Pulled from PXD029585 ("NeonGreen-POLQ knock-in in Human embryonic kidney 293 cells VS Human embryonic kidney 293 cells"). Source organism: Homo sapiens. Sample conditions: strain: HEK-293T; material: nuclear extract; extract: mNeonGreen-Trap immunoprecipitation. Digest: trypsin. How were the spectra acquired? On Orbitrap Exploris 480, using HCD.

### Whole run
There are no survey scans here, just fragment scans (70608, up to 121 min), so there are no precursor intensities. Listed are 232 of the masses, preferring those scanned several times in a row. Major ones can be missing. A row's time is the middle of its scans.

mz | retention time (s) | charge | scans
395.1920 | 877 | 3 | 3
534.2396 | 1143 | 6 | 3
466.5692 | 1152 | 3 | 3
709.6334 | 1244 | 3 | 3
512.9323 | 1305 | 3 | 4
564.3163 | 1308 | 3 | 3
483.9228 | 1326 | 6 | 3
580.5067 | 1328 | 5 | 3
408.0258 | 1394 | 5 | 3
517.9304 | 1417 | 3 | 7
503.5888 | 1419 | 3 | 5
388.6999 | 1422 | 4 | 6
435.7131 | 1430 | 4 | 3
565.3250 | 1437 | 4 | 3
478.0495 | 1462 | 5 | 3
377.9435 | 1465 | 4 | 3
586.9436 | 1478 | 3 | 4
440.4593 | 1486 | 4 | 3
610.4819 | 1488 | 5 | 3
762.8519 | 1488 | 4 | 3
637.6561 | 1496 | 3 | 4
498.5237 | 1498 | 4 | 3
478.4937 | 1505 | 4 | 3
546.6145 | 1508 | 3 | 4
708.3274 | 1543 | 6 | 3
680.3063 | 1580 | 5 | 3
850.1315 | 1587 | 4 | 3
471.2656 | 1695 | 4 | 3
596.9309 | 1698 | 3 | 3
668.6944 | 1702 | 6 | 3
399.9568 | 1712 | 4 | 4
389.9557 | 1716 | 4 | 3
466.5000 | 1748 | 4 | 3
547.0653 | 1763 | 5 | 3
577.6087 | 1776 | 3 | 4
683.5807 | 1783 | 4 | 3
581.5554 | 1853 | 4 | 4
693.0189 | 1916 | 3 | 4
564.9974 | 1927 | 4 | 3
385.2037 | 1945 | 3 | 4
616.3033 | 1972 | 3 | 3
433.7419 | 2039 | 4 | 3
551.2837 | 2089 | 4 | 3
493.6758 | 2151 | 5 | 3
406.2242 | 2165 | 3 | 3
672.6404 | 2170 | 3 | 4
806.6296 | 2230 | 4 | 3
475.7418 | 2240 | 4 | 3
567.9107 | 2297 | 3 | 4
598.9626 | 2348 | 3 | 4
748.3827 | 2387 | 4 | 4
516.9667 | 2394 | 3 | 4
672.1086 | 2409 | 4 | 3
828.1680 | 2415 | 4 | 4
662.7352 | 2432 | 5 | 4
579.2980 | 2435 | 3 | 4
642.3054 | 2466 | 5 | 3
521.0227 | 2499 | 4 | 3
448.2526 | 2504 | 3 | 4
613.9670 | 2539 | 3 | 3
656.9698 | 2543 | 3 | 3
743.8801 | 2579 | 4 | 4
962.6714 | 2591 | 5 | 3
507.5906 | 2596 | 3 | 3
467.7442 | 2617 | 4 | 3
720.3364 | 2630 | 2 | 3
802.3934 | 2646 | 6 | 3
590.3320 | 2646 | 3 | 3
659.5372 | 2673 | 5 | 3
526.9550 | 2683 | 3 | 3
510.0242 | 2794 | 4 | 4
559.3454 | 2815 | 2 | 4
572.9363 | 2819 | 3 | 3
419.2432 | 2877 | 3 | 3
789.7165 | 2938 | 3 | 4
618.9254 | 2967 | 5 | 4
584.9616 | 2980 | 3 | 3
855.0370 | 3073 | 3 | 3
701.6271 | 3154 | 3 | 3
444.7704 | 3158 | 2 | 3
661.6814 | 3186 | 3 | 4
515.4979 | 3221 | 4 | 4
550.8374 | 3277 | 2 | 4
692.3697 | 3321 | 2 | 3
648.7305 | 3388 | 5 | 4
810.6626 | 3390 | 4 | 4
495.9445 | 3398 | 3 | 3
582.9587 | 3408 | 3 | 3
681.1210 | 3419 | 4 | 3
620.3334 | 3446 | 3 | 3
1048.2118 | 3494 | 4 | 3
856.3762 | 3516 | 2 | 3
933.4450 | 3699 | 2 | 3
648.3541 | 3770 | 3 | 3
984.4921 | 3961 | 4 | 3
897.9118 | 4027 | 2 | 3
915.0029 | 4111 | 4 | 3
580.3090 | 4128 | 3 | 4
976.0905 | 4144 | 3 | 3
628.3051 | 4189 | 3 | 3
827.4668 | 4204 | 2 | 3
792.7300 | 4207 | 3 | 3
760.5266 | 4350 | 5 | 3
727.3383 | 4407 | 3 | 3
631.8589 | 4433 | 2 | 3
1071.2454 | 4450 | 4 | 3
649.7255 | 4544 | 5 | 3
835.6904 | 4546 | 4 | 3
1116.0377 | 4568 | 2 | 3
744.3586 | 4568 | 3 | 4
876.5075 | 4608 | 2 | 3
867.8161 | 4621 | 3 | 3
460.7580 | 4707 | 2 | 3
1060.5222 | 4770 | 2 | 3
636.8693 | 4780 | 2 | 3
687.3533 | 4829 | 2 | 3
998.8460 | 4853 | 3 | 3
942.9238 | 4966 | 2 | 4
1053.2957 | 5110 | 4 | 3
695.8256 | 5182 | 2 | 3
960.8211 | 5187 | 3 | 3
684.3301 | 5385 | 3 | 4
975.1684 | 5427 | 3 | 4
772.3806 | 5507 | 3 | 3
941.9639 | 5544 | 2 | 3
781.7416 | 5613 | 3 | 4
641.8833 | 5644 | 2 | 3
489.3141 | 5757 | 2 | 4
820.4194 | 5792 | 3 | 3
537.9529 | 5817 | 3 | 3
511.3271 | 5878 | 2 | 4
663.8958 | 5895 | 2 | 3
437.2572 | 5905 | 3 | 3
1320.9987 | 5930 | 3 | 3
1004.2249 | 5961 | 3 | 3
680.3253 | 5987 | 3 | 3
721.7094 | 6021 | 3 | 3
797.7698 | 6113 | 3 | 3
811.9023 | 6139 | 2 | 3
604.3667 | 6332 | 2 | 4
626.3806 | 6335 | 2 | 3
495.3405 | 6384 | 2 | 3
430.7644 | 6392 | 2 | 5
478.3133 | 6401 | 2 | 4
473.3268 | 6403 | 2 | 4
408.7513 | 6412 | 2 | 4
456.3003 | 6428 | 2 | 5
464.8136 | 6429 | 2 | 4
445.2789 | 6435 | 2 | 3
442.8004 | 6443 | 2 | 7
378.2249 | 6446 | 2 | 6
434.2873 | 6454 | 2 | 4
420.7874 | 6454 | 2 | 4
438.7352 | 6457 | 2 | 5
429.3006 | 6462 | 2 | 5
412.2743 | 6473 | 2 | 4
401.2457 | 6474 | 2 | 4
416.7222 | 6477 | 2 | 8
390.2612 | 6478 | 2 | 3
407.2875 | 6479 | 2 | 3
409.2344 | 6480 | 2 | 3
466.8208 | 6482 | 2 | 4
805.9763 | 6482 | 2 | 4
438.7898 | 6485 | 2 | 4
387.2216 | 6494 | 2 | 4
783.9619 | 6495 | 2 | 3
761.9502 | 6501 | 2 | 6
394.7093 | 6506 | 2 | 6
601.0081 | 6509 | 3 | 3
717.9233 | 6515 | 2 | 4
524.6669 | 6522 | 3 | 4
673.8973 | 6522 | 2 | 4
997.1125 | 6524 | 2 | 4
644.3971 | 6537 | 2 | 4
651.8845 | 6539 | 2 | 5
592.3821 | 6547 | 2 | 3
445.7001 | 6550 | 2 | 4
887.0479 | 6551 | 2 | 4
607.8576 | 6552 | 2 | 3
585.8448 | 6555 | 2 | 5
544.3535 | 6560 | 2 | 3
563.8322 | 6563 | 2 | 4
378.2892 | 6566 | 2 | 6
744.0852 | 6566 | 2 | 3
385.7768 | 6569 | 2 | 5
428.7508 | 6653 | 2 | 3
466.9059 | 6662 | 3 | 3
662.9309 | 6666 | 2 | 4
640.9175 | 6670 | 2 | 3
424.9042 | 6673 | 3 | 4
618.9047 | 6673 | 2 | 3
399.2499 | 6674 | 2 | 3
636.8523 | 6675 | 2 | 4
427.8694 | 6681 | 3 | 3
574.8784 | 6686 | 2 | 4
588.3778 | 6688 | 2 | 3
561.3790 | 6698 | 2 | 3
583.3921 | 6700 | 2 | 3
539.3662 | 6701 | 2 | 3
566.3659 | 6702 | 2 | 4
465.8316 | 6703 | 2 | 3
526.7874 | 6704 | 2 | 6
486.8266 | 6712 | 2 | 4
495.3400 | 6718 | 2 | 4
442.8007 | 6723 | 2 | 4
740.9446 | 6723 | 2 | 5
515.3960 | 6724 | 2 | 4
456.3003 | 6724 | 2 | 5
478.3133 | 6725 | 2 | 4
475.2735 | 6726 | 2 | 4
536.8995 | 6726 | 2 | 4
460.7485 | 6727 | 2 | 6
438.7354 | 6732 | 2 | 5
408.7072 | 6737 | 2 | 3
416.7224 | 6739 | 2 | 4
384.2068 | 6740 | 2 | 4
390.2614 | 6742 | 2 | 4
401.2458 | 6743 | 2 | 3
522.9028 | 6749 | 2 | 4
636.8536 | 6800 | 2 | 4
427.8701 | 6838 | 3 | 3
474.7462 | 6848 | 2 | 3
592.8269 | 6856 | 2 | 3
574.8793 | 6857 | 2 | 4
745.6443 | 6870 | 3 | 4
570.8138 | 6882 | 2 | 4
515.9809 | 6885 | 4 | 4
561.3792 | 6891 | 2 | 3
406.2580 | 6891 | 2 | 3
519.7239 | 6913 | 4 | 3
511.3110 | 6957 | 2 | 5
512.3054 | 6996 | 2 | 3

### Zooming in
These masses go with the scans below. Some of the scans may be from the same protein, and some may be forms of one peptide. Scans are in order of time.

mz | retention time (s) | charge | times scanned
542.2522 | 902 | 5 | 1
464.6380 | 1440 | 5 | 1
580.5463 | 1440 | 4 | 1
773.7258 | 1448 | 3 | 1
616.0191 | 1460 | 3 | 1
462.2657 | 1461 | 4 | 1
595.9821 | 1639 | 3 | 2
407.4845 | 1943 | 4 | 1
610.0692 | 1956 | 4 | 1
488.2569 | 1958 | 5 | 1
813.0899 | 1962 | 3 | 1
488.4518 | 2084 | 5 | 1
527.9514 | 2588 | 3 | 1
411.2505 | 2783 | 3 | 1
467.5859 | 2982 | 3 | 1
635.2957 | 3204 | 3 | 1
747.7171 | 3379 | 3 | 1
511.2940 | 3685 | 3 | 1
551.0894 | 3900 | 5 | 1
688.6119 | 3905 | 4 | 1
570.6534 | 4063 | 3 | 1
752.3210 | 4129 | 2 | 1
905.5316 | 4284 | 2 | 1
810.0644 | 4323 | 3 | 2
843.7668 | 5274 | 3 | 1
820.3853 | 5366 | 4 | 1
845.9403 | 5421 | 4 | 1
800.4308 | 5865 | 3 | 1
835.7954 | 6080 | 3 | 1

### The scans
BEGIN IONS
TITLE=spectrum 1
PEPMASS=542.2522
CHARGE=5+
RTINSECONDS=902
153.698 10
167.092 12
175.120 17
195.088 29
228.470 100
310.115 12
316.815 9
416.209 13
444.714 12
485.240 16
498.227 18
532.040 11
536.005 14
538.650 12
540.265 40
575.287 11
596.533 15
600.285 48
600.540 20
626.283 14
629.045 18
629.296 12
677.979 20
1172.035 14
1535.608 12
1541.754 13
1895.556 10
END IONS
Identified fragments:
540.27	y6
195.09	b2
175.12	y1
626.28	b17 3+
444.71	y10 2+
538.65	precursor-H2O 5+
167.09	a2
310.12	b3
ID: GHDHRGPPPHEHRGHDGPGHGGGGHR
Chance of being right: 60%
Runners-up: none
From: Serine/threonine-protein phosphatase 1 regulatory subunit 10 (PPP1R10, Q96QC0), if the peptide is right

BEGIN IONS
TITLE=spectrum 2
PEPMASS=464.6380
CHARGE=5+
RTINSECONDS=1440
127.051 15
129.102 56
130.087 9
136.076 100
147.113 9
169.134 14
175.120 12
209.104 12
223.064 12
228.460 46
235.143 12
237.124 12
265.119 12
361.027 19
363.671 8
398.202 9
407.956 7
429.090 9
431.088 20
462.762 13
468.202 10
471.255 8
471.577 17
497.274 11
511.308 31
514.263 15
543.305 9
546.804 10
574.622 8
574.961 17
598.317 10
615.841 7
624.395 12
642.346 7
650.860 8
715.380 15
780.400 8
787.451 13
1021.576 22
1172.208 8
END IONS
Identified fragments:
136.08	imm. Y
129.10	y1-H2O
511.31	y4
1021.58	y8
574.96	y14 3+ 13C
715.38	y12 2+
462.76	y7 2+
787.45	y6
624.40	y5
237.12	int. TY-CO
209.10	int. AH
265.12	int. TY
497.27	b5
546.80	y9 2+
598.32	b6
398.20	b4
130.09	y1-NH3
147.11	y1
574.62	y14 3+
650.86	y11 2+
642.35	y11-NH3 2+
ID: GDKPVTYEEAHAPHYIAHRK
Chance of being right: 99%
Runners-up: none
From: Small ribosomal subunit protein uS3m (MRPS24, Q96EL2)

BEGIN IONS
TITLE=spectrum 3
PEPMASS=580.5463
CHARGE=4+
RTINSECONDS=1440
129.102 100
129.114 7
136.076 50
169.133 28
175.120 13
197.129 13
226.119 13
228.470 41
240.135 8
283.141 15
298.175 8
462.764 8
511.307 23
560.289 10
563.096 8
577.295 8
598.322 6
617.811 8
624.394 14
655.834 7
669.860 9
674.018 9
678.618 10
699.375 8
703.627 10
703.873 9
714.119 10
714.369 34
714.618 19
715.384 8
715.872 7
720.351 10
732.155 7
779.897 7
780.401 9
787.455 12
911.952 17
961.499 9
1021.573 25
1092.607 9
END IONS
The same neutral mass as scan 2, at another charge and at about the same time. Recurring here: that scan's b6, y4, y5, y6, y7 2+, y8 and y12 2+.
Identified fragments:
129.10	y1-H2O
136.08	imm. Y
1021.57	y8
511.31	y4
911.95	y15 2+
283.14	b3-H2O
624.39	y5
787.46	y6
780.40	y13 2+ 13C
1092.61	y9
961.50	y16 2+
298.18	int. PVT
462.76	y7 2+
715.38	y12 2+
240.14	b5-H2O 2+
779.90	y13 2+
129.11	imm. R
598.32	b6
ID: GDKPVTYEEAHAPHYIAHRK
Chance of being right: 99%
Runners-up: none
From: Small ribosomal subunit protein uS3m (MRPS24, Q96EL2)

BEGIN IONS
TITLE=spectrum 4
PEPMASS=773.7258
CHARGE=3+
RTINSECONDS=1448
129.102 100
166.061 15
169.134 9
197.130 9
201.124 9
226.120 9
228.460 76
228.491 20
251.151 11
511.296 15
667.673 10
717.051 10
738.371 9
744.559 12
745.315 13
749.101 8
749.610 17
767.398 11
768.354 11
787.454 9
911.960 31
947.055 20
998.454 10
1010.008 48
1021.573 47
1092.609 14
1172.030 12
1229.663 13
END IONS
The same neutral mass as scan 3, at another charge and at about the same time. Shared peaks include that scan's y6, y8, y9 and y15 2+.
Identified fragments:
129.10	y1-H2O
1010.01	y17 2+
1021.57	y8
911.96	y15 2+
511.30	y8 2+
1092.61	y9
1229.66	y10
787.45	y6
ID: GDKPVTYEEAHAPHYIAHRK
Chance of being right: 90%
Runners-up: none
From: Small ribosomal subunit protein uS3m (MRPS24, Q96EL2)

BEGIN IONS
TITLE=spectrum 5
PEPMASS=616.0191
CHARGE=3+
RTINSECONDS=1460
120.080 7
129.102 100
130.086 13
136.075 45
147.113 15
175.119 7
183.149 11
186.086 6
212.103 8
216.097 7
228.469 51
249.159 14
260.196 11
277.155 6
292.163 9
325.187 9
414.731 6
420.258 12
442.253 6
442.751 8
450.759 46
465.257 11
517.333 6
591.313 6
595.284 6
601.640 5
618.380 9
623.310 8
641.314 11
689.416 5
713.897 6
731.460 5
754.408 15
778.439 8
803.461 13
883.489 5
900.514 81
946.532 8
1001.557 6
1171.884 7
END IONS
Identified fragments:
129.10	y1-H2O
900.51	y8
450.76	y8 2+
136.08	imm. Y
147.11	y1
130.09	y1-NH3
803.46	y7
420.26	b3
465.26	b8-NH3 2+
260.20	y2
325.19	int. PLN
292.16	b2
618.38	y5
946.53	b8
212.10	int. PN
216.10	int. NT
713.90	y13 2+
186.09	int. NA
517.33	y4
414.73	b7-NH3 2+
1001.56	y9
883.49	y8-NH3
689.42	y6
ID: KYKPLNTTPNATKEIK
Chance of being right: 99%
Runners-up: none
From: Serine/threonine-protein phosphatase 1 regulatory subunit 10 (PPP1R10, Q96QC0)

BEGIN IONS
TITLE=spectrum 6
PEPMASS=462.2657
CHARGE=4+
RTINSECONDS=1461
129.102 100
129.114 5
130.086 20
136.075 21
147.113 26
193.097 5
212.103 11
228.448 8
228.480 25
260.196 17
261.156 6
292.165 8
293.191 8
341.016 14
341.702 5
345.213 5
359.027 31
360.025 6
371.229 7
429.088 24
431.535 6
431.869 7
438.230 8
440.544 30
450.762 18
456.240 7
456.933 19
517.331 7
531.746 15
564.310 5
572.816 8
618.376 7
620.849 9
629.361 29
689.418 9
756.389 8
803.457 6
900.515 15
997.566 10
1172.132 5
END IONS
Same neutral mass as scan 5, in a different charge state and at about the same time. Recurring here: scan 5's y1, y2, y4, y5, y6, y7, y8 and y8 2+.
Identified fragments:
129.10	y1-H2O
147.11	y1
136.08	imm. Y
130.09	y1-NH3
450.76	y8 2+
260.20	y2
900.52	y8
689.42	y6
292.17	b2
618.38	y5
371.23	y3-H2O
517.33	y4
803.46	y7
345.21	y6 2+
ID: KYKPLNTTPNATKEIK
Chance of being right: 99%
Runners-up: none
From: Serine/threonine-protein phosphatase 1 regulatory subunit 10 (PPP1R10, Q96QC0)

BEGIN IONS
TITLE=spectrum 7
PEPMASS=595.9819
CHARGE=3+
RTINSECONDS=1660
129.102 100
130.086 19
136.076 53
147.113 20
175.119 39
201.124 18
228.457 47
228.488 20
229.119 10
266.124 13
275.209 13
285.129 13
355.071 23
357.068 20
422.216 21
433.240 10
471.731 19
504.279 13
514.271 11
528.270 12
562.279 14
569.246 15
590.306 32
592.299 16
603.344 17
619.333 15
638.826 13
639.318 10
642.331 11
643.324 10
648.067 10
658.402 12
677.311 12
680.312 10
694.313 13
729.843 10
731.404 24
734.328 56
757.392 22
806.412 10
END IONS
Identified fragments:
175.12	y1
590.31	precursor-NH3 3+
731.40	y6
471.73	b8 2+
603.34	y5
592.30	b10 2+
504.28	y4
528.27	b9 2+
806.41	b14 2+
ID: RRANENSNIQVLSER
Chance of being right: 90%
Runners-up: none
From: Pre-mRNA 3'-end-processing factor FIP1 (FIP1L1, Q6UN15)
Probably co-isolated: HQGVM[Oxidation]VGM[Oxidation]GQKDSYVGDEAQSK, charge 4, m/z 596.52; its peaks: y1 147.11, b2 266.12, b4 422.22, y4 433.24, y5 562.28, b5 569.25, y6 677.31, y7 734.33

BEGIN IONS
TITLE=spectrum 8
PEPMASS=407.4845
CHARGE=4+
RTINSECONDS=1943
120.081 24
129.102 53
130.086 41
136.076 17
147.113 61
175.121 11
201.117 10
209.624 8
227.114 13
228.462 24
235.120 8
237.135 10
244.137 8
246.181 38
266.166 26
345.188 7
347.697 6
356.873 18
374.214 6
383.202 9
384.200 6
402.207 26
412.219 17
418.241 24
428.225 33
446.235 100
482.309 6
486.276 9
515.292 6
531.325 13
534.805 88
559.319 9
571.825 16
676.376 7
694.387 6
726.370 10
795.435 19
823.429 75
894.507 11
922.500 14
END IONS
Identified fragments:
446.24	b4
534.81	y9 2+
147.11	y1
129.10	y1-H2O
130.09	y1-NH3
246.18	y2
428.23	b4-H2O
418.24	b11 3+
356.87	y9 3+
531.33	a5
227.11	b2-NH3
486.28	y8 2+
559.32	b5
383.20	int. PER
244.14	b2
345.19	b3
694.39	int. PERPLT
ID: SRTTLPERPLTEVK
Chance of being right: 99%
Runners-up: none
From: Serine/threonine-protein phosphatase 1 regulatory subunit 10 (PPP1R10, Q96QC0)

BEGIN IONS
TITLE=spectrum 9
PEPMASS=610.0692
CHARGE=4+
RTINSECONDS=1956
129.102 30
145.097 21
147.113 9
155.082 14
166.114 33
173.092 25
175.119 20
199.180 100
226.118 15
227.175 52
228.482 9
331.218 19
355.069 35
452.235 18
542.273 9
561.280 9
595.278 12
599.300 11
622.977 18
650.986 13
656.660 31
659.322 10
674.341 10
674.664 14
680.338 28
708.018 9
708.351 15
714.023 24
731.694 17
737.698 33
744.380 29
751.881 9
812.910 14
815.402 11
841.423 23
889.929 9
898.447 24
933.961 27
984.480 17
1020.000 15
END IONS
Identified fragments:
199.18	a2
227.18	b2
166.11	y2 2+
737.70	y22 3+
656.66	y19 3+
744.38	y14 2+
680.34	y20 3+
933.96	y18 2+
173.09	int. AT
714.02	y21 3+
898.45	y17 2+
841.42	y16 2+
145.10	int. AT-CO
175.12	y1
331.22	y2
452.24	y8 2+
622.98	y18 3+
984.48	y19 2+
1020.00	y20 2+
812.91	y15 2+
155.08	int. AT-H2O
595.28	y11 2+
599.30	y17 3+
659.32	y12 2+
889.93	y17-NH3 2+
542.27	y15 3+
561.28	y16 3+
ID: LLATATANGHGLKGNDESAGLDRR
Chance of being right: 99%
Runners-up: none
From: Ubiquitin carboxyl-terminal hydrolase 36 (USP36, Q9P275)

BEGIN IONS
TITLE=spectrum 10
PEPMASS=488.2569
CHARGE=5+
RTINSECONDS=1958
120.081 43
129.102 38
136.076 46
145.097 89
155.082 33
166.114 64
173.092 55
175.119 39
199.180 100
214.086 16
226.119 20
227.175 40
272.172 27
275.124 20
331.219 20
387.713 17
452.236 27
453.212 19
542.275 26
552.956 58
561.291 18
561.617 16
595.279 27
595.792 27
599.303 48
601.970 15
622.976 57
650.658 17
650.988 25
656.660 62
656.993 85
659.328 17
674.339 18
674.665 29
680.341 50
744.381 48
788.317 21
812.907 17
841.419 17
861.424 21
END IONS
Same neutral mass as scan 9, at another charge and at about the same time. Recurring here: that scan's y14 2+, y15 2+, y15 3+, y16 2+, y17 3+, y18 3+, y19 3+ and y20 3+.
Identified fragments:
199.18	a2
145.10	int. AT-CO
656.99	y19 3+ 13C
166.11	y2 2+
656.66	y19 3+
622.98	y18 3+
173.09	int. AT
680.34	y20 3+
744.38	y14 2+
599.30	y17 3+
227.18	b2
175.12	y1
155.08	int. AT-H2O
452.24	y8 2+
595.28	y11 2+
542.28	y15 3+
331.22	y2
387.71	y7 2+
841.42	y16 2+
659.33	y12 2+
812.91	y15 2+
ID: LLATATANGHGLKGNDESAGLDRR
Chance of being right: 99%
Runners-up: none
From: Ubiquitin carboxyl-terminal hydrolase 36 (USP36, Q9P275)

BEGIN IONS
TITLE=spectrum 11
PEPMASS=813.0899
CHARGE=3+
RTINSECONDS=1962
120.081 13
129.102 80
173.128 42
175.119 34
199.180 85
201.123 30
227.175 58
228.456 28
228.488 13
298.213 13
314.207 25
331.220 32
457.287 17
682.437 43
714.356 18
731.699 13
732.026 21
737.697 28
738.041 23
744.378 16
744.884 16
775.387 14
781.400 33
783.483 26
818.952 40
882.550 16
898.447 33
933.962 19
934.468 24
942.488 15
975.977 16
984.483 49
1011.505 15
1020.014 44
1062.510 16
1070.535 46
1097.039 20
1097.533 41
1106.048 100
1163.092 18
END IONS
Same neutral mass as scan 9, at another charge and at about the same time. Recurring here: that scan's y1, y2, y14 2+, y17 2+, y18 2+, y19 2+, y20 2+ and y22 3+.
Identified fragments:
1106.05	y22 2+
199.18	a2
227.18	b2
984.48	y19 2+
1070.54	y21 2+
1020.01	y20 2+
1097.53	y22-NH3 2+
175.12	y1
898.45	y17 2+
331.22	y2
737.70	y22 3+
934.47	y18 2+ 13C
1097.04	y22-H2O 2+
933.96	y18 2+
744.88	y14 2+ 13C
744.38	y14 2+
975.98	y19-NH3 2+
1011.51	y20-NH3 2+
298.21	b3
ID: LLATATANGHGLKGNDESAGLDRR
Chance of being right: 90%
Runners-up: none
From: Ubiquitin carboxyl-terminal hydrolase 36 (USP36, Q9P275)

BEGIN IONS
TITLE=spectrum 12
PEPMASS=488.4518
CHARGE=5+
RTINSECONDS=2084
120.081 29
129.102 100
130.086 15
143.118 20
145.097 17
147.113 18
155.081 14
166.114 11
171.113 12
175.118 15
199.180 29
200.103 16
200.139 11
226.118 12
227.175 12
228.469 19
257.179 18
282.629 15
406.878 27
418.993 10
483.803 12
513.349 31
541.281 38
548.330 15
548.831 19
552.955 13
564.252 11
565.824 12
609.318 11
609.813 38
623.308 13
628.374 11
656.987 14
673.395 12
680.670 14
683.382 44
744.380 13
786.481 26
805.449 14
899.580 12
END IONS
Against scan 10, this peptide measures about 0.97 Da heavier. Recurring here: scan 10's b2, y1, y2 2+ and y14 2+. Shifted by that mass, divided by the ion's charge: that scan's y18 3+ to 623.31, y19 3+ to 656.99, y20 3+ to 680.67.
Identified fragments:
199.18	a2
175.12	y1
656.99	y19 3+
680.67	y20 3+
623.31	y18 3+
744.38	y14 2+
227.18	b2
166.11	y2 2+
ID: LLATATAN[Deamidated]GHGLKGNDESAGLDRR
Chance of being right: 60%
Runners-up: none
From: Ubiquitin carboxyl-terminal hydrolase 36 (USP36, Q9P275), if the peptide is right

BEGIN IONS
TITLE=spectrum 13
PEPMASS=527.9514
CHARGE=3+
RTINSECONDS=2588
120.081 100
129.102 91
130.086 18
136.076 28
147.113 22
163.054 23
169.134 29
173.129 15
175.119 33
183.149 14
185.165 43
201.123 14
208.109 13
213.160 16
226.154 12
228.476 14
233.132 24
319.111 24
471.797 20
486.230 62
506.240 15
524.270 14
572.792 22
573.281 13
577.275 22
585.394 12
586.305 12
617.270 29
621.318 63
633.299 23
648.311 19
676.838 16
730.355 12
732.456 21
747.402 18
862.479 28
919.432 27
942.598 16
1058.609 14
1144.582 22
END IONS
Identified fragments:
621.32	y12 2+
185.17	a2
175.12	y1
919.43	y9
577.28	y5
572.79	y11 2+
1144.58	y11
648.31	y6
676.84	y13-NH3 2+
213.16	b2
506.24	y4
1058.61	b11-H2O
524.27	y10 2+
730.36	y7-NH3
ID: VLQPPKGDVAAECVR
Chance of being right: 99%
Runners-up: none
From: Catechol O-methyltransferase domain-containing protein 1 (COMTD1, Q86VU5)

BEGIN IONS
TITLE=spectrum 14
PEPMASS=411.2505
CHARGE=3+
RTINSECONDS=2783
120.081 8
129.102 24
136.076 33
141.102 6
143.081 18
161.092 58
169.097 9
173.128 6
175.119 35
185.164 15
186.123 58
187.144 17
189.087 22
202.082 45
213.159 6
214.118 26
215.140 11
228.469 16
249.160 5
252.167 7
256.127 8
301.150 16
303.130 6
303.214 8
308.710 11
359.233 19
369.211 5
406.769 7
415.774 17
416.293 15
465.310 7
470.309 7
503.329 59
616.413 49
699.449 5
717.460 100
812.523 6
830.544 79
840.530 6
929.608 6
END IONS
Identified fragments:
717.46	y6
830.54	y7
503.33	y4
186.12	int. NV-CO
161.09	a2
616.41	y5
202.08	int. SN
175.12	y1
214.12	int. NV
189.09	b2
359.23	y6 2+
415.77	y7 2+
187.14	int. LT-CO
301.15	int. SNV
416.29	y3
185.16	int. VL-CO
215.14	int. LT
308.71	y5 2+
303.21	y2
252.17	y4 2+
465.31	y8 2+
406.77	y7-H2O 2+
303.13	b3
929.61	y8
213.16	int. VL
699.45	y6-H2O
ID: TSNVLTLSLKR
Chance of being right: 99%
Runners-up: none
From: Ubiquitin carboxyl-terminal hydrolase 36 (USP36, Q9P275)

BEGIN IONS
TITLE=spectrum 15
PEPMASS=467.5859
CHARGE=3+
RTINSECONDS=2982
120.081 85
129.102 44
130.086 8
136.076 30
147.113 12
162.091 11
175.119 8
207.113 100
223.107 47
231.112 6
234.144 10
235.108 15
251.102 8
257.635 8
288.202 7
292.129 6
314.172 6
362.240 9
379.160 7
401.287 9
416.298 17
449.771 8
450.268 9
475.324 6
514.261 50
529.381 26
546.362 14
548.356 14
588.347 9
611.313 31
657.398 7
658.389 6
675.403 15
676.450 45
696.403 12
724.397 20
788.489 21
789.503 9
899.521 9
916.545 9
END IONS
Identified fragments:
207.11	a2
120.08	imm. F
223.11	int. SY-CO
129.10	y1-H2O
136.08	imm. Y
788.49	y7
675.40	y6
235.11	b2
546.36	y5
147.11	y1
234.14	y2
916.55	y8
899.52	y8-NH3
362.24	y3
450.27	y8-NH3 2+
251.10	int. SY
130.09	y1-NH3
449.77	y8-H2O 2+
379.16	int. SYQ
657.40	y6-H2O
292.13	int. YQ
475.32	y4
314.17	int. LEA
ID: SFSYQLEALKSK
Chance of being right: 99%
Runners-up: none
From: Ubiquitin carboxyl-terminal hydrolase 36 (USP36, Q9P275)
Probably co-isolated: IREDPLFIIRK, charge 3, m/z 467.29; its peaks: y3 416.30, b4 514.26, y4 529.38, b5 611.31, y5 676.45, b6 724.40

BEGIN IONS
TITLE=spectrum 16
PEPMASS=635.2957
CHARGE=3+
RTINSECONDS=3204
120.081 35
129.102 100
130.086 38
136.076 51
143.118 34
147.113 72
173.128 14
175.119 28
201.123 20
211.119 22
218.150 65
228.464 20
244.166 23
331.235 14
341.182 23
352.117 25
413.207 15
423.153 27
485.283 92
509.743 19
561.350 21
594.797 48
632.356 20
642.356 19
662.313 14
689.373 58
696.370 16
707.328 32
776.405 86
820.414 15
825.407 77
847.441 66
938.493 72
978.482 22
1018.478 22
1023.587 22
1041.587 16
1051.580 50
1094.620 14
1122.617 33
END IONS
Identified fragments: -
ID: unassigned
Some peaks fit a peptide that may have been co-isolated: ARPELEELLAK, charge 2, m/z 634.86; its peaks: y1 147.11, y2 218.15, y3 331.24, b6 696.37, b7 825.41, b8 938.49, y9 1041.59, b9 1051.58, b10 1122.62

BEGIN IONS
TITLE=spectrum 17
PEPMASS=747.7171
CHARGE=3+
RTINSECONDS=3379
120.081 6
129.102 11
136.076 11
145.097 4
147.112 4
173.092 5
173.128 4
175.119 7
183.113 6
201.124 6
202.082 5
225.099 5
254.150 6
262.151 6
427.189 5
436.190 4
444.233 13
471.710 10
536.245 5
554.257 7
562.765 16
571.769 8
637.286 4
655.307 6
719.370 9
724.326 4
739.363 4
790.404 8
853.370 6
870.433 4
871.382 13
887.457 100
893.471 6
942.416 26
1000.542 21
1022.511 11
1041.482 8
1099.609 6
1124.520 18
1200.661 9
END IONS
Identified fragments:
887.46	y8
942.42	b9
1000.54	y9
1124.52	b11-H2O
562.77	b11-H2O 2+
444.23	y8 2+
871.38	b8
471.71	b9 2+
719.37	y6
1200.66	y11
790.40	y7
1041.48	b10
571.77	b11 2+
175.12	y1
554.26	b5
853.37	b8-H2O
262.15	y2
1099.61	y10
183.11	int. TV-H2O
201.12	int. TV
655.31	b6
427.19	b8-H2O 2+
225.10	b2
536.25	b5-H2O
173.13	int. TV-CO
637.29	b6-H2O
436.19	b8 2+
724.33	b7-H2O
870.43	y8-NH3
ID: SHETVTSEAVTVLPASQLESR
Chance of being right: 99%
Runners-up: none
From: Zinc finger protein 280B (ZNF280B, Q86YH2)

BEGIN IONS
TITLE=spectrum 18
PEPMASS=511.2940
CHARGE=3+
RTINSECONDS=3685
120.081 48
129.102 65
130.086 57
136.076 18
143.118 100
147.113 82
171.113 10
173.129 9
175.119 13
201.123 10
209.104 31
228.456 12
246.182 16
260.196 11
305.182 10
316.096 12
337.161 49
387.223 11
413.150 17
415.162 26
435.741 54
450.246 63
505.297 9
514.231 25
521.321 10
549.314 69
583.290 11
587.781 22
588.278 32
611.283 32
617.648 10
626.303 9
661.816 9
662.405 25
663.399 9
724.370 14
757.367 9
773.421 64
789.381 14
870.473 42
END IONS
Identified fragments:
147.11	y1
549.31	b5
129.10	y1-H2O
773.42	y7
450.25	b4
130.09	y1-NH3
435.74	y8 2+
337.16	b3
870.47	y8
611.28	int. PPCDVV
209.10	b2
415.16	int. PCDV
514.23	int. PCDVV
413.15	int. PPCD
316.10	int. PCD
260.20	y2
521.32	a5
ID: AHQLVLPPCDVVIK
Chance of being right: 99%
Runners-up: none
From: Constitutive coactivator of PPAR-gamma-like protein 1 (FAM120A, Q9NZB2) (or a close relative)

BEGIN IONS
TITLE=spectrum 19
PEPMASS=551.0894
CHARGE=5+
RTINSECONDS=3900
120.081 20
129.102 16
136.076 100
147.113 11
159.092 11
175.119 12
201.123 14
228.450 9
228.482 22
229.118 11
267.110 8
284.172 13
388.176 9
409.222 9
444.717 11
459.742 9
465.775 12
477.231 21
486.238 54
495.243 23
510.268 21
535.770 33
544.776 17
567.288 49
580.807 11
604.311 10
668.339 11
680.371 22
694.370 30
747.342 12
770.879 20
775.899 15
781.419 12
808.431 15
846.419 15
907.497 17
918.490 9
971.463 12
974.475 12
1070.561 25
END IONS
Identified fragments:
136.08	imm. Y
486.24	b9-H2O 2+
535.77	b10-H2O 2+
694.37	y13 2+
495.24	b9 2+
510.27	y4
544.78	b10 2+
129.10	y1-H2O
775.90	y14 2+
201.12	int. LS
284.17	y2
971.46	b9-H2O
781.42	y7
444.72	b8 2+
668.34	y6
580.81	y10 2+
147.11	y1
459.74	y8 2+
388.18	b7 2+
918.49	y8
267.11	b2
ID: EHLSHGNLTVLYGGLLEHLASPEHK
Chance of being right: 99%
Runners-up: none
From: Centrosomal AT-AC splicing factor (CENATAC, Q86UT8)
Probably co-isolated: IDAFHYVQLGTAYR, charge 3, m/z 551.95; its peaks: y1 175.12, b2 229.12, y3 409.22, y5 567.29, y6 680.37, b6 747.34, y7 808.43, b7 846.42, y8 907.50, b8 974.48, y9 1070.56

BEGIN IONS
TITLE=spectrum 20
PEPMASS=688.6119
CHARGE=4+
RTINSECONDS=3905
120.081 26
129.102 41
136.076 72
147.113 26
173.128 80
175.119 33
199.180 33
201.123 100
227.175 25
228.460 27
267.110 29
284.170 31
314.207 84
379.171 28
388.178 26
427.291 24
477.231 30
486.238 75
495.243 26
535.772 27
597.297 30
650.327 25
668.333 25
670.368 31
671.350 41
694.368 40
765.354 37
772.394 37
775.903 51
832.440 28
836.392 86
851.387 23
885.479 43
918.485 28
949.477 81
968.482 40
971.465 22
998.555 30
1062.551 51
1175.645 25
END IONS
Same neutral mass as scan 19, at another charge and at about the same time. The peaks in common include that scan's b7 2+, b9 2+, y1, y2, y6, y8, y13 2+ and y14 2+.
Identified fragments:
314.21	int. LTV
486.24	b9-H2O 2+
136.08	imm. Y
775.90	y14 2+
129.10	y1-H2O
694.37	y13 2+
284.17	y2
597.30	y5
267.11	b2
918.49	y8
832.44	y15 2+
379.17	b7-H2O 2+
535.77	b10-H2O 2+
388.18	b7 2+
495.24	b9 2+
147.11	y1
650.33	y6-H2O
668.33	y6
427.29	int. LTVL
971.47	b9-H2O
ID: EHLSHGNLTVLYGGLLEHLASPEHK
Chance of being right: 90%
Runners-up: none
From: Centrosomal AT-AC splicing factor (CENATAC, Q86UT8)

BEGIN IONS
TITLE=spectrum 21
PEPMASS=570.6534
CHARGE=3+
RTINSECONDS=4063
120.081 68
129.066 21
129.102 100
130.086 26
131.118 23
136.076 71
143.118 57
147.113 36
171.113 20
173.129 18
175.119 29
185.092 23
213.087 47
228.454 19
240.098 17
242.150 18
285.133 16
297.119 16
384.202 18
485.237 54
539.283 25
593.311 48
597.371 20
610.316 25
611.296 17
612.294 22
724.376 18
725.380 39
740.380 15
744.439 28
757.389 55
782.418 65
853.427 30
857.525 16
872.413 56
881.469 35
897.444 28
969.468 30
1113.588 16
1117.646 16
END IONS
Identified fragments:
129.10	y1-H2O
136.08	imm. Y
120.08	imm. F
782.42	b13 2+
593.31	b5
147.11	y1
853.43	b7
744.44	y6
130.09	y1-NH3
597.37	y5
384.20	int. FHV
1117.65	y9
1113.59	b9
857.53	y7
ID: KGLMYPYIFHVLTK
Chance of being right: 90%
Runners-up: none
From: Constitutive coactivator of PPAR-gamma-like protein 1 (FAM120A, Q9NZB2)

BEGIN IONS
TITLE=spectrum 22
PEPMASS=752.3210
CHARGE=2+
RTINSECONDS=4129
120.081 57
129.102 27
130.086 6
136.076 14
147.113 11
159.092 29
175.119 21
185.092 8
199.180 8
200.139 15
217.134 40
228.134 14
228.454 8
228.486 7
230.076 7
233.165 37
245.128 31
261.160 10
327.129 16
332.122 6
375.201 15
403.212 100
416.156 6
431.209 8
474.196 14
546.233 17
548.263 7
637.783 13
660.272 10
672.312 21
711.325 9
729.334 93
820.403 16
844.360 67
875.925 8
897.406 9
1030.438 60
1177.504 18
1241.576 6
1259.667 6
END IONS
Identified fragments:
403.21	y3
729.33	y7
844.36	y8
1030.44	y9
120.08	imm. F
217.13	int. PF-CO
245.13	int. PF
159.09	imm. W
175.12	y1
672.31	y6
1177.50	y10
546.23	int. DPFW
327.13	b4
474.20	b5
637.78	y11 2+
660.27	b6
711.33	y7-H2O
431.21	int. PFW
230.08	b3
ID: GGDPFWDGPGDPMR
Chance of being right: 99%
Runners-up: none
From: Serine/threonine-protein phosphatase 1 regulatory subunit 10 (PPP1R10, Q96QC0)

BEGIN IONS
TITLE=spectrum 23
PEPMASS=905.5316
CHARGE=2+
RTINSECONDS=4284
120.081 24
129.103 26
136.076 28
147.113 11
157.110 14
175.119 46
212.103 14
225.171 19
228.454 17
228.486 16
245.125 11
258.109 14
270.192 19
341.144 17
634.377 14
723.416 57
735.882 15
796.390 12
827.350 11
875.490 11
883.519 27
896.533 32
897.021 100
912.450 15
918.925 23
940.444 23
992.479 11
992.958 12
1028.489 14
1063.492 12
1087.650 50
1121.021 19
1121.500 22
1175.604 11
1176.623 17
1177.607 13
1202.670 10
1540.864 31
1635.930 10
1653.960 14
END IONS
Identified fragments:
897.02	precursor-NH3 2+
723.42	b7
1087.65	y10
175.12	y1
896.53	precursor-H2O 2+
1540.86	y15
270.19	b2
1653.96	y16
157.11	y1-H2O
875.49	y8
245.13	y2-NH3
1635.93	b16
1202.67	y11
ID: RLPGAIDVIGQTITISR
Chance of being right: 90%
Runners-up: none
From: Pre-mRNA 3'-end-processing factor FIP1 (FIP1L1, Q6UN15)

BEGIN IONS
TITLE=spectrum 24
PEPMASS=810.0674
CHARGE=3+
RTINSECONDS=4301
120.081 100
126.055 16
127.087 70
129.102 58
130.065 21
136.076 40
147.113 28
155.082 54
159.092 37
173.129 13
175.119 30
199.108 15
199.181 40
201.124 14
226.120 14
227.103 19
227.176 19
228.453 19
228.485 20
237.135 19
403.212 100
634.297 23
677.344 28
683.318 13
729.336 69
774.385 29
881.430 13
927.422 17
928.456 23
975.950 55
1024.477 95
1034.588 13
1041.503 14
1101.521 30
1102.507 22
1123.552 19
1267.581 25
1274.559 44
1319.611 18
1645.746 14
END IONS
Against scan 22, the neutral mass is about 924.55 Da heavier. The peaks in common include that scan's y1, y3 and y7.
Identified fragments:
403.21	y3
120.08	imm. F
1024.48	y19 2+
127.09	int. GP-CO
729.34	y7
975.95	y18 2+
155.08	int. GP
1274.56	y11
199.18	a2
159.09	imm. W
1101.52	y21 2+
175.12	y1
227.18	b2
927.42	y17 2+
ID: LLGPPPPPRGGDPFWDGPGDPMR
Chance of being right: 90%
Runners-up: none
From: Serine/threonine-protein phosphatase 1 regulatory subunit 10 (PPP1R10, Q96QC0)

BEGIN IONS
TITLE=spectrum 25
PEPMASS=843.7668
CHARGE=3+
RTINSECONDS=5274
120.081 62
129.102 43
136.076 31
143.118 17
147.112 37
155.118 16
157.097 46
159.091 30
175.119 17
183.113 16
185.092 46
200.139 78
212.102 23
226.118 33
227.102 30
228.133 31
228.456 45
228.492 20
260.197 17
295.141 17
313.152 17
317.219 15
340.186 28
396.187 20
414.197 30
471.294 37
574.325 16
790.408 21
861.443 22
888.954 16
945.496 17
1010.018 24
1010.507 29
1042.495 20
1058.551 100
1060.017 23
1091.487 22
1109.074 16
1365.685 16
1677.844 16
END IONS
Identified fragments:
1058.55	y18 2+
200.14	int. NL-CO
120.08	imm. F
185.09	b2
157.10	a2
129.10	y1-H2O
471.29	y4
147.11	y1
226.12	int. PQ
228.13	int. NL
227.10	int. PE
414.20	b4
159.09	imm. W
340.19	int. PEL
1010.02	y17 2+
212.10	int. PN
861.44	y7
396.19	b4-H2O
295.14	b3-H2O
260.20	y2
945.50	y16 2+
313.15	b3
888.95	y15 2+
1677.84	y14
1365.69	b13-H2O
1109.07	y19 2+
ID: SPQTPELVEALAFREWTCPNLK
Chance of being right: 99%
Runners-up: none
From: Constitutive coactivator of PPAR-gamma-like protein 1 (FAM120A, Q9NZB2)

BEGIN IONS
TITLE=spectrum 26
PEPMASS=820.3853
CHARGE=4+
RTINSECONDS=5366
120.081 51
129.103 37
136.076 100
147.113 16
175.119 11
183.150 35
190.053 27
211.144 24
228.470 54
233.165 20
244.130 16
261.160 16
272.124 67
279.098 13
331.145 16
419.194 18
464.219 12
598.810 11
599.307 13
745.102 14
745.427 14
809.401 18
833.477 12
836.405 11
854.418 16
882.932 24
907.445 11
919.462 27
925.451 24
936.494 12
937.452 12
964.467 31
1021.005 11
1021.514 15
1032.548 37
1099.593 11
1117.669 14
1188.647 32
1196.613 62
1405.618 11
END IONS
Identified fragments:
136.08	imm. Y
1196.61	y10
120.08	imm. F
129.10	y1-H2O
919.46	y8-NH3
925.45	b9
419.19	b8-NH3 2+
147.11	y1
854.42	b8
331.15	int. LCN
599.31	y10 2+ 13C
936.49	y8
598.81	y10 2+
836.41	b8-H2O
907.45	b9-H2O
ID: ENGFHGLVAYDSDYALCNIPYYFSAHALK
Chance of being right: 60%
Runners-up: none
From: Constitutive coactivator of PPAR-gamma-like protein 1 (FAM120A, Q9NZB2), if the peptide is right
Probably co-isolated: DGVFLYFEDNAGVIVNNKGEMK, charge 3, m/z 820.40; its peaks: b3 272.12, y4 464.22, y9 1032.55, y11 1188.65

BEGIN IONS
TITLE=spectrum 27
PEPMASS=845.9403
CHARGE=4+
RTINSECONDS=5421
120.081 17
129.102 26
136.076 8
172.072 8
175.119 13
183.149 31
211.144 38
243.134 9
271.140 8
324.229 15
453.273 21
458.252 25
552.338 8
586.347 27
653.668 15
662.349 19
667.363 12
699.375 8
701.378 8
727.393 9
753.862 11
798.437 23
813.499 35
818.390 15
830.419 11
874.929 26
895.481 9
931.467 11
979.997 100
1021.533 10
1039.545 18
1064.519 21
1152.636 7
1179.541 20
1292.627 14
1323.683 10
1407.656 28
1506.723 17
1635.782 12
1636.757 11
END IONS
Identified fragments:
980.00	y16 2+
211.14	b2-NH3
1407.66	y11
586.35	y4
874.93	y14 2+
458.25	y3
798.44	b8
1064.52	y8
453.27	int. PLLE
1179.54	y9
662.35	b14 2+
1039.55	b11
1506.72	y12
120.08	imm. F
324.23	int. PLL
818.39	y13 2+
653.67	y16 3+
1292.63	y10
175.12	y1
1635.78	y13
667.36	int. PLLEVD
931.47	y15 2+
753.86	y12 2+
830.42	y6
1021.53	b11-H2O
1323.68	b14
727.39	b7
243.13	int. LE
895.48	b9
552.34	int. PLLEV
172.07	int. NG
271.14	int. NGV
701.38	y5
1152.64	b12
ID: VKGVDLDAPGSINGVPLLEVDLDSFEDKPWR
Chance of being right: 99%
Runners-up: none
From: Pre-mRNA 3'-end-processing factor FIP1 (FIP1L1, Q6UN15)

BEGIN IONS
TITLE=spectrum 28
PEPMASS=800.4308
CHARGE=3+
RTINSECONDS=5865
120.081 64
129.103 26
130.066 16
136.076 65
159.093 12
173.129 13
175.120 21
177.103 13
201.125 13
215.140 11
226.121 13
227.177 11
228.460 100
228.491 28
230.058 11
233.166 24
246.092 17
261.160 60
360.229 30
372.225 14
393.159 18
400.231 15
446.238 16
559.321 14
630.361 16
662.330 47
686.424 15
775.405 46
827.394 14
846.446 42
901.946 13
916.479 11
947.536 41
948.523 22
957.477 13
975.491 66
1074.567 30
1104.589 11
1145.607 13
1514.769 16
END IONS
Identified fragments:
975.49	y9
120.08	imm. F
261.16	b2
662.33	y6
775.41	y7
846.45	y8
360.23	b3
1074.57	y10
233.17	a2
1514.77	y15
446.24	y4
686.42	b7
559.32	y5
957.48	y9-H2O
1145.61	y11
1104.59	b22-NH3 2+
ID: LFVIGGVAQGPSQAVEALCLRDGV
Chance of being right: 99%
Runners-up: none
From: Kelch domain-containing protein 8B (KLHDC8B, Q8IXV7)

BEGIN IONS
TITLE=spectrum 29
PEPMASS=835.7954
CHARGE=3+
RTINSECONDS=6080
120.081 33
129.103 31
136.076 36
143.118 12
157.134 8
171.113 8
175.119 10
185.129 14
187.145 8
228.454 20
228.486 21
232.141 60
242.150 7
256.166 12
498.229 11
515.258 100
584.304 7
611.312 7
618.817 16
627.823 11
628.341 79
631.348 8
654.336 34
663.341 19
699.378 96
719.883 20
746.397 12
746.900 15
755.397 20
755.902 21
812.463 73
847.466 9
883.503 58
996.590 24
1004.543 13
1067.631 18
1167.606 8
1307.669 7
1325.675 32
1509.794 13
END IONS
Identified fragments:
515.26	y5
699.38	y7
628.34	y6
812.46	y8
232.14	y2
883.50	y9
136.08	imm. Y
654.34	b13-H2O 2+
120.08	imm. F
1325.68	b13
996.59	y10
755.90	b15 2+ 13C
719.88	b14 2+
755.40	b15 2+
663.34	b13 2+
1067.63	y11
618.82	b12-H2O 2+
746.90	b15-H2O 2+ 13C
185.13	int. AL
1004.54	b10
1509.79	b15
143.12	int. LG-CO
746.40	b15-H2O 2+
256.17	int. ALA
498.23	y5-NH3
627.82	b12 2+
175.12	y1
847.47	b17 2+
157.13	int. AL-CO
171.11	int. LG
1167.61	b11
584.30	b11 2+
611.31	y6-NH3
1307.67	b13-H2O
ID: KALDLGTFTGYSALALALALPADGR
Chance of being right: 99%
Runners-up: none
From: Catechol O-methyltransferase domain-containing protein 1 (COMTD1, Q86VU5)

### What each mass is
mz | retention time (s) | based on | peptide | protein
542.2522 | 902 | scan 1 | GHDHRGPPPHEHRGHDGPGHGGGGHR (uncertain) | PPP1R10, if the peptide is right
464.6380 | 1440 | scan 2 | GDKPVTYEEAHAPHYIAHRK | MRPS24
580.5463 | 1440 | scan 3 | GDKPVTYEEAHAPHYIAHRK | MRPS24
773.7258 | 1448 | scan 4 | GDKPVTYEEAHAPHYIAHRK | MRPS24
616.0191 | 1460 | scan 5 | KYKPLNTTPNATKEIK | PPP1R10
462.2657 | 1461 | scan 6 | KYKPLNTTPNATKEIK | PPP1R10
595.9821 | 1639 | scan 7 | RRANENSNIQVLSER | FIP1L1
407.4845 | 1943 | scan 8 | SRTTLPERPLTEVK | PPP1R10
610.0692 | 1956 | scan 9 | LLATATANGHGLKGNDESAGLDRR | USP36
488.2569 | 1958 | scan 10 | LLATATANGHGLKGNDESAGLDRR | USP36
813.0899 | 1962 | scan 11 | LLATATANGHGLKGNDESAGLDRR | USP36
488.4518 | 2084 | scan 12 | LLATATAN[Deamidated]GHGLKGNDESAGLDRR (uncertain) | USP36, if the peptide is right
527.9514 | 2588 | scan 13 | VLQPPKGDVAAECVR | COMTD1
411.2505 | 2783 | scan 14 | TSNVLTLSLKR | USP36
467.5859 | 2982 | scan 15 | SFSYQLEALKSK | USP36
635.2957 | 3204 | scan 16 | not assigned | -
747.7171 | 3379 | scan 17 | SHETVTSEAVTVLPASQLESR | ZNF280B
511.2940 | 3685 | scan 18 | AHQLVLPPCDVVIK | FAM120A (or a close relative)
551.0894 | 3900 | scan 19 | EHLSHGNLTVLYGGLLEHLASPEHK | CENATAC
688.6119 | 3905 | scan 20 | EHLSHGNLTVLYGGLLEHLASPEHK | CENATAC
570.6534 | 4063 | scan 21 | KGLMYPYIFHVLTK | FAM120A
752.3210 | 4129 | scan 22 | GGDPFWDGPGDPMR | PPP1R10
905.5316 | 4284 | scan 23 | RLPGAIDVIGQTITISR | FIP1L1
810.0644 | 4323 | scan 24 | LLGPPPPPRGGDPFWDGPGDPMR | PPP1R10
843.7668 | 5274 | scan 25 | SPQTPELVEALAFREWTCPNLK | FAM120A
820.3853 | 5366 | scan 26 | ENGFHGLVAYDSDYALCNIPYYFSAHALK (uncertain) | FAM120A, if the peptide is right
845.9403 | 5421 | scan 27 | VKGVDLDAPGSINGVPLLEVDLDSFEDKPWR | FIP1L1
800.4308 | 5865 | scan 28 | LFVIGGVAQGPSQAVEALCLRDGV | KLHDC8B
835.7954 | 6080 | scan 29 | KALDLGTFTGYSALALALALPADGR | COMTD1

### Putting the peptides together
- Scans 5, 6, 8, 22 and 24: 4 peptides of Serine/threonine-protein phosphatase 1 regulatory subunit 10 (PPP1R10, Q96QC0). These scans cover residues 166-179, 262-277 and 666-688 of its 940 residues. Scan 1 may belong here too.
- Scans 7, 23 and 27: 3 peptides of Pre-mRNA 3'-end-processing factor FIP1 (FIP1L1, Q6UN15). These scans cover residues 136-166, 309-325 and 330-344 of its 594 residues.
- Scans 9, 10, 11, 14 and 15: 3 peptides of Ubiquitin carboxyl-terminal hydrolase 36 (USP36, Q9P275). These scans cover residues 48-59, 320-330 and 585-608 of its 1123 residues. Scan 12 may belong here too.
- Scans 13 and 29: 2 peptides of Catechol O-methyltransferase domain-containing protein 1 (COMTD1, Q86VU5). These scans cover residues 105-129 and 219-233 of its 262 residues.
- Scans 18, 21 and 25: 3 peptides of Constitutive coactivator of PPAR-gamma-like protein 1 (FAM120A, Q9NZB2). These scans cover residues 271-284, 565-578 and 652-673 of its 1118 residues. 1 of the peptides could also come from a close relative. Scan 26 may belong here too.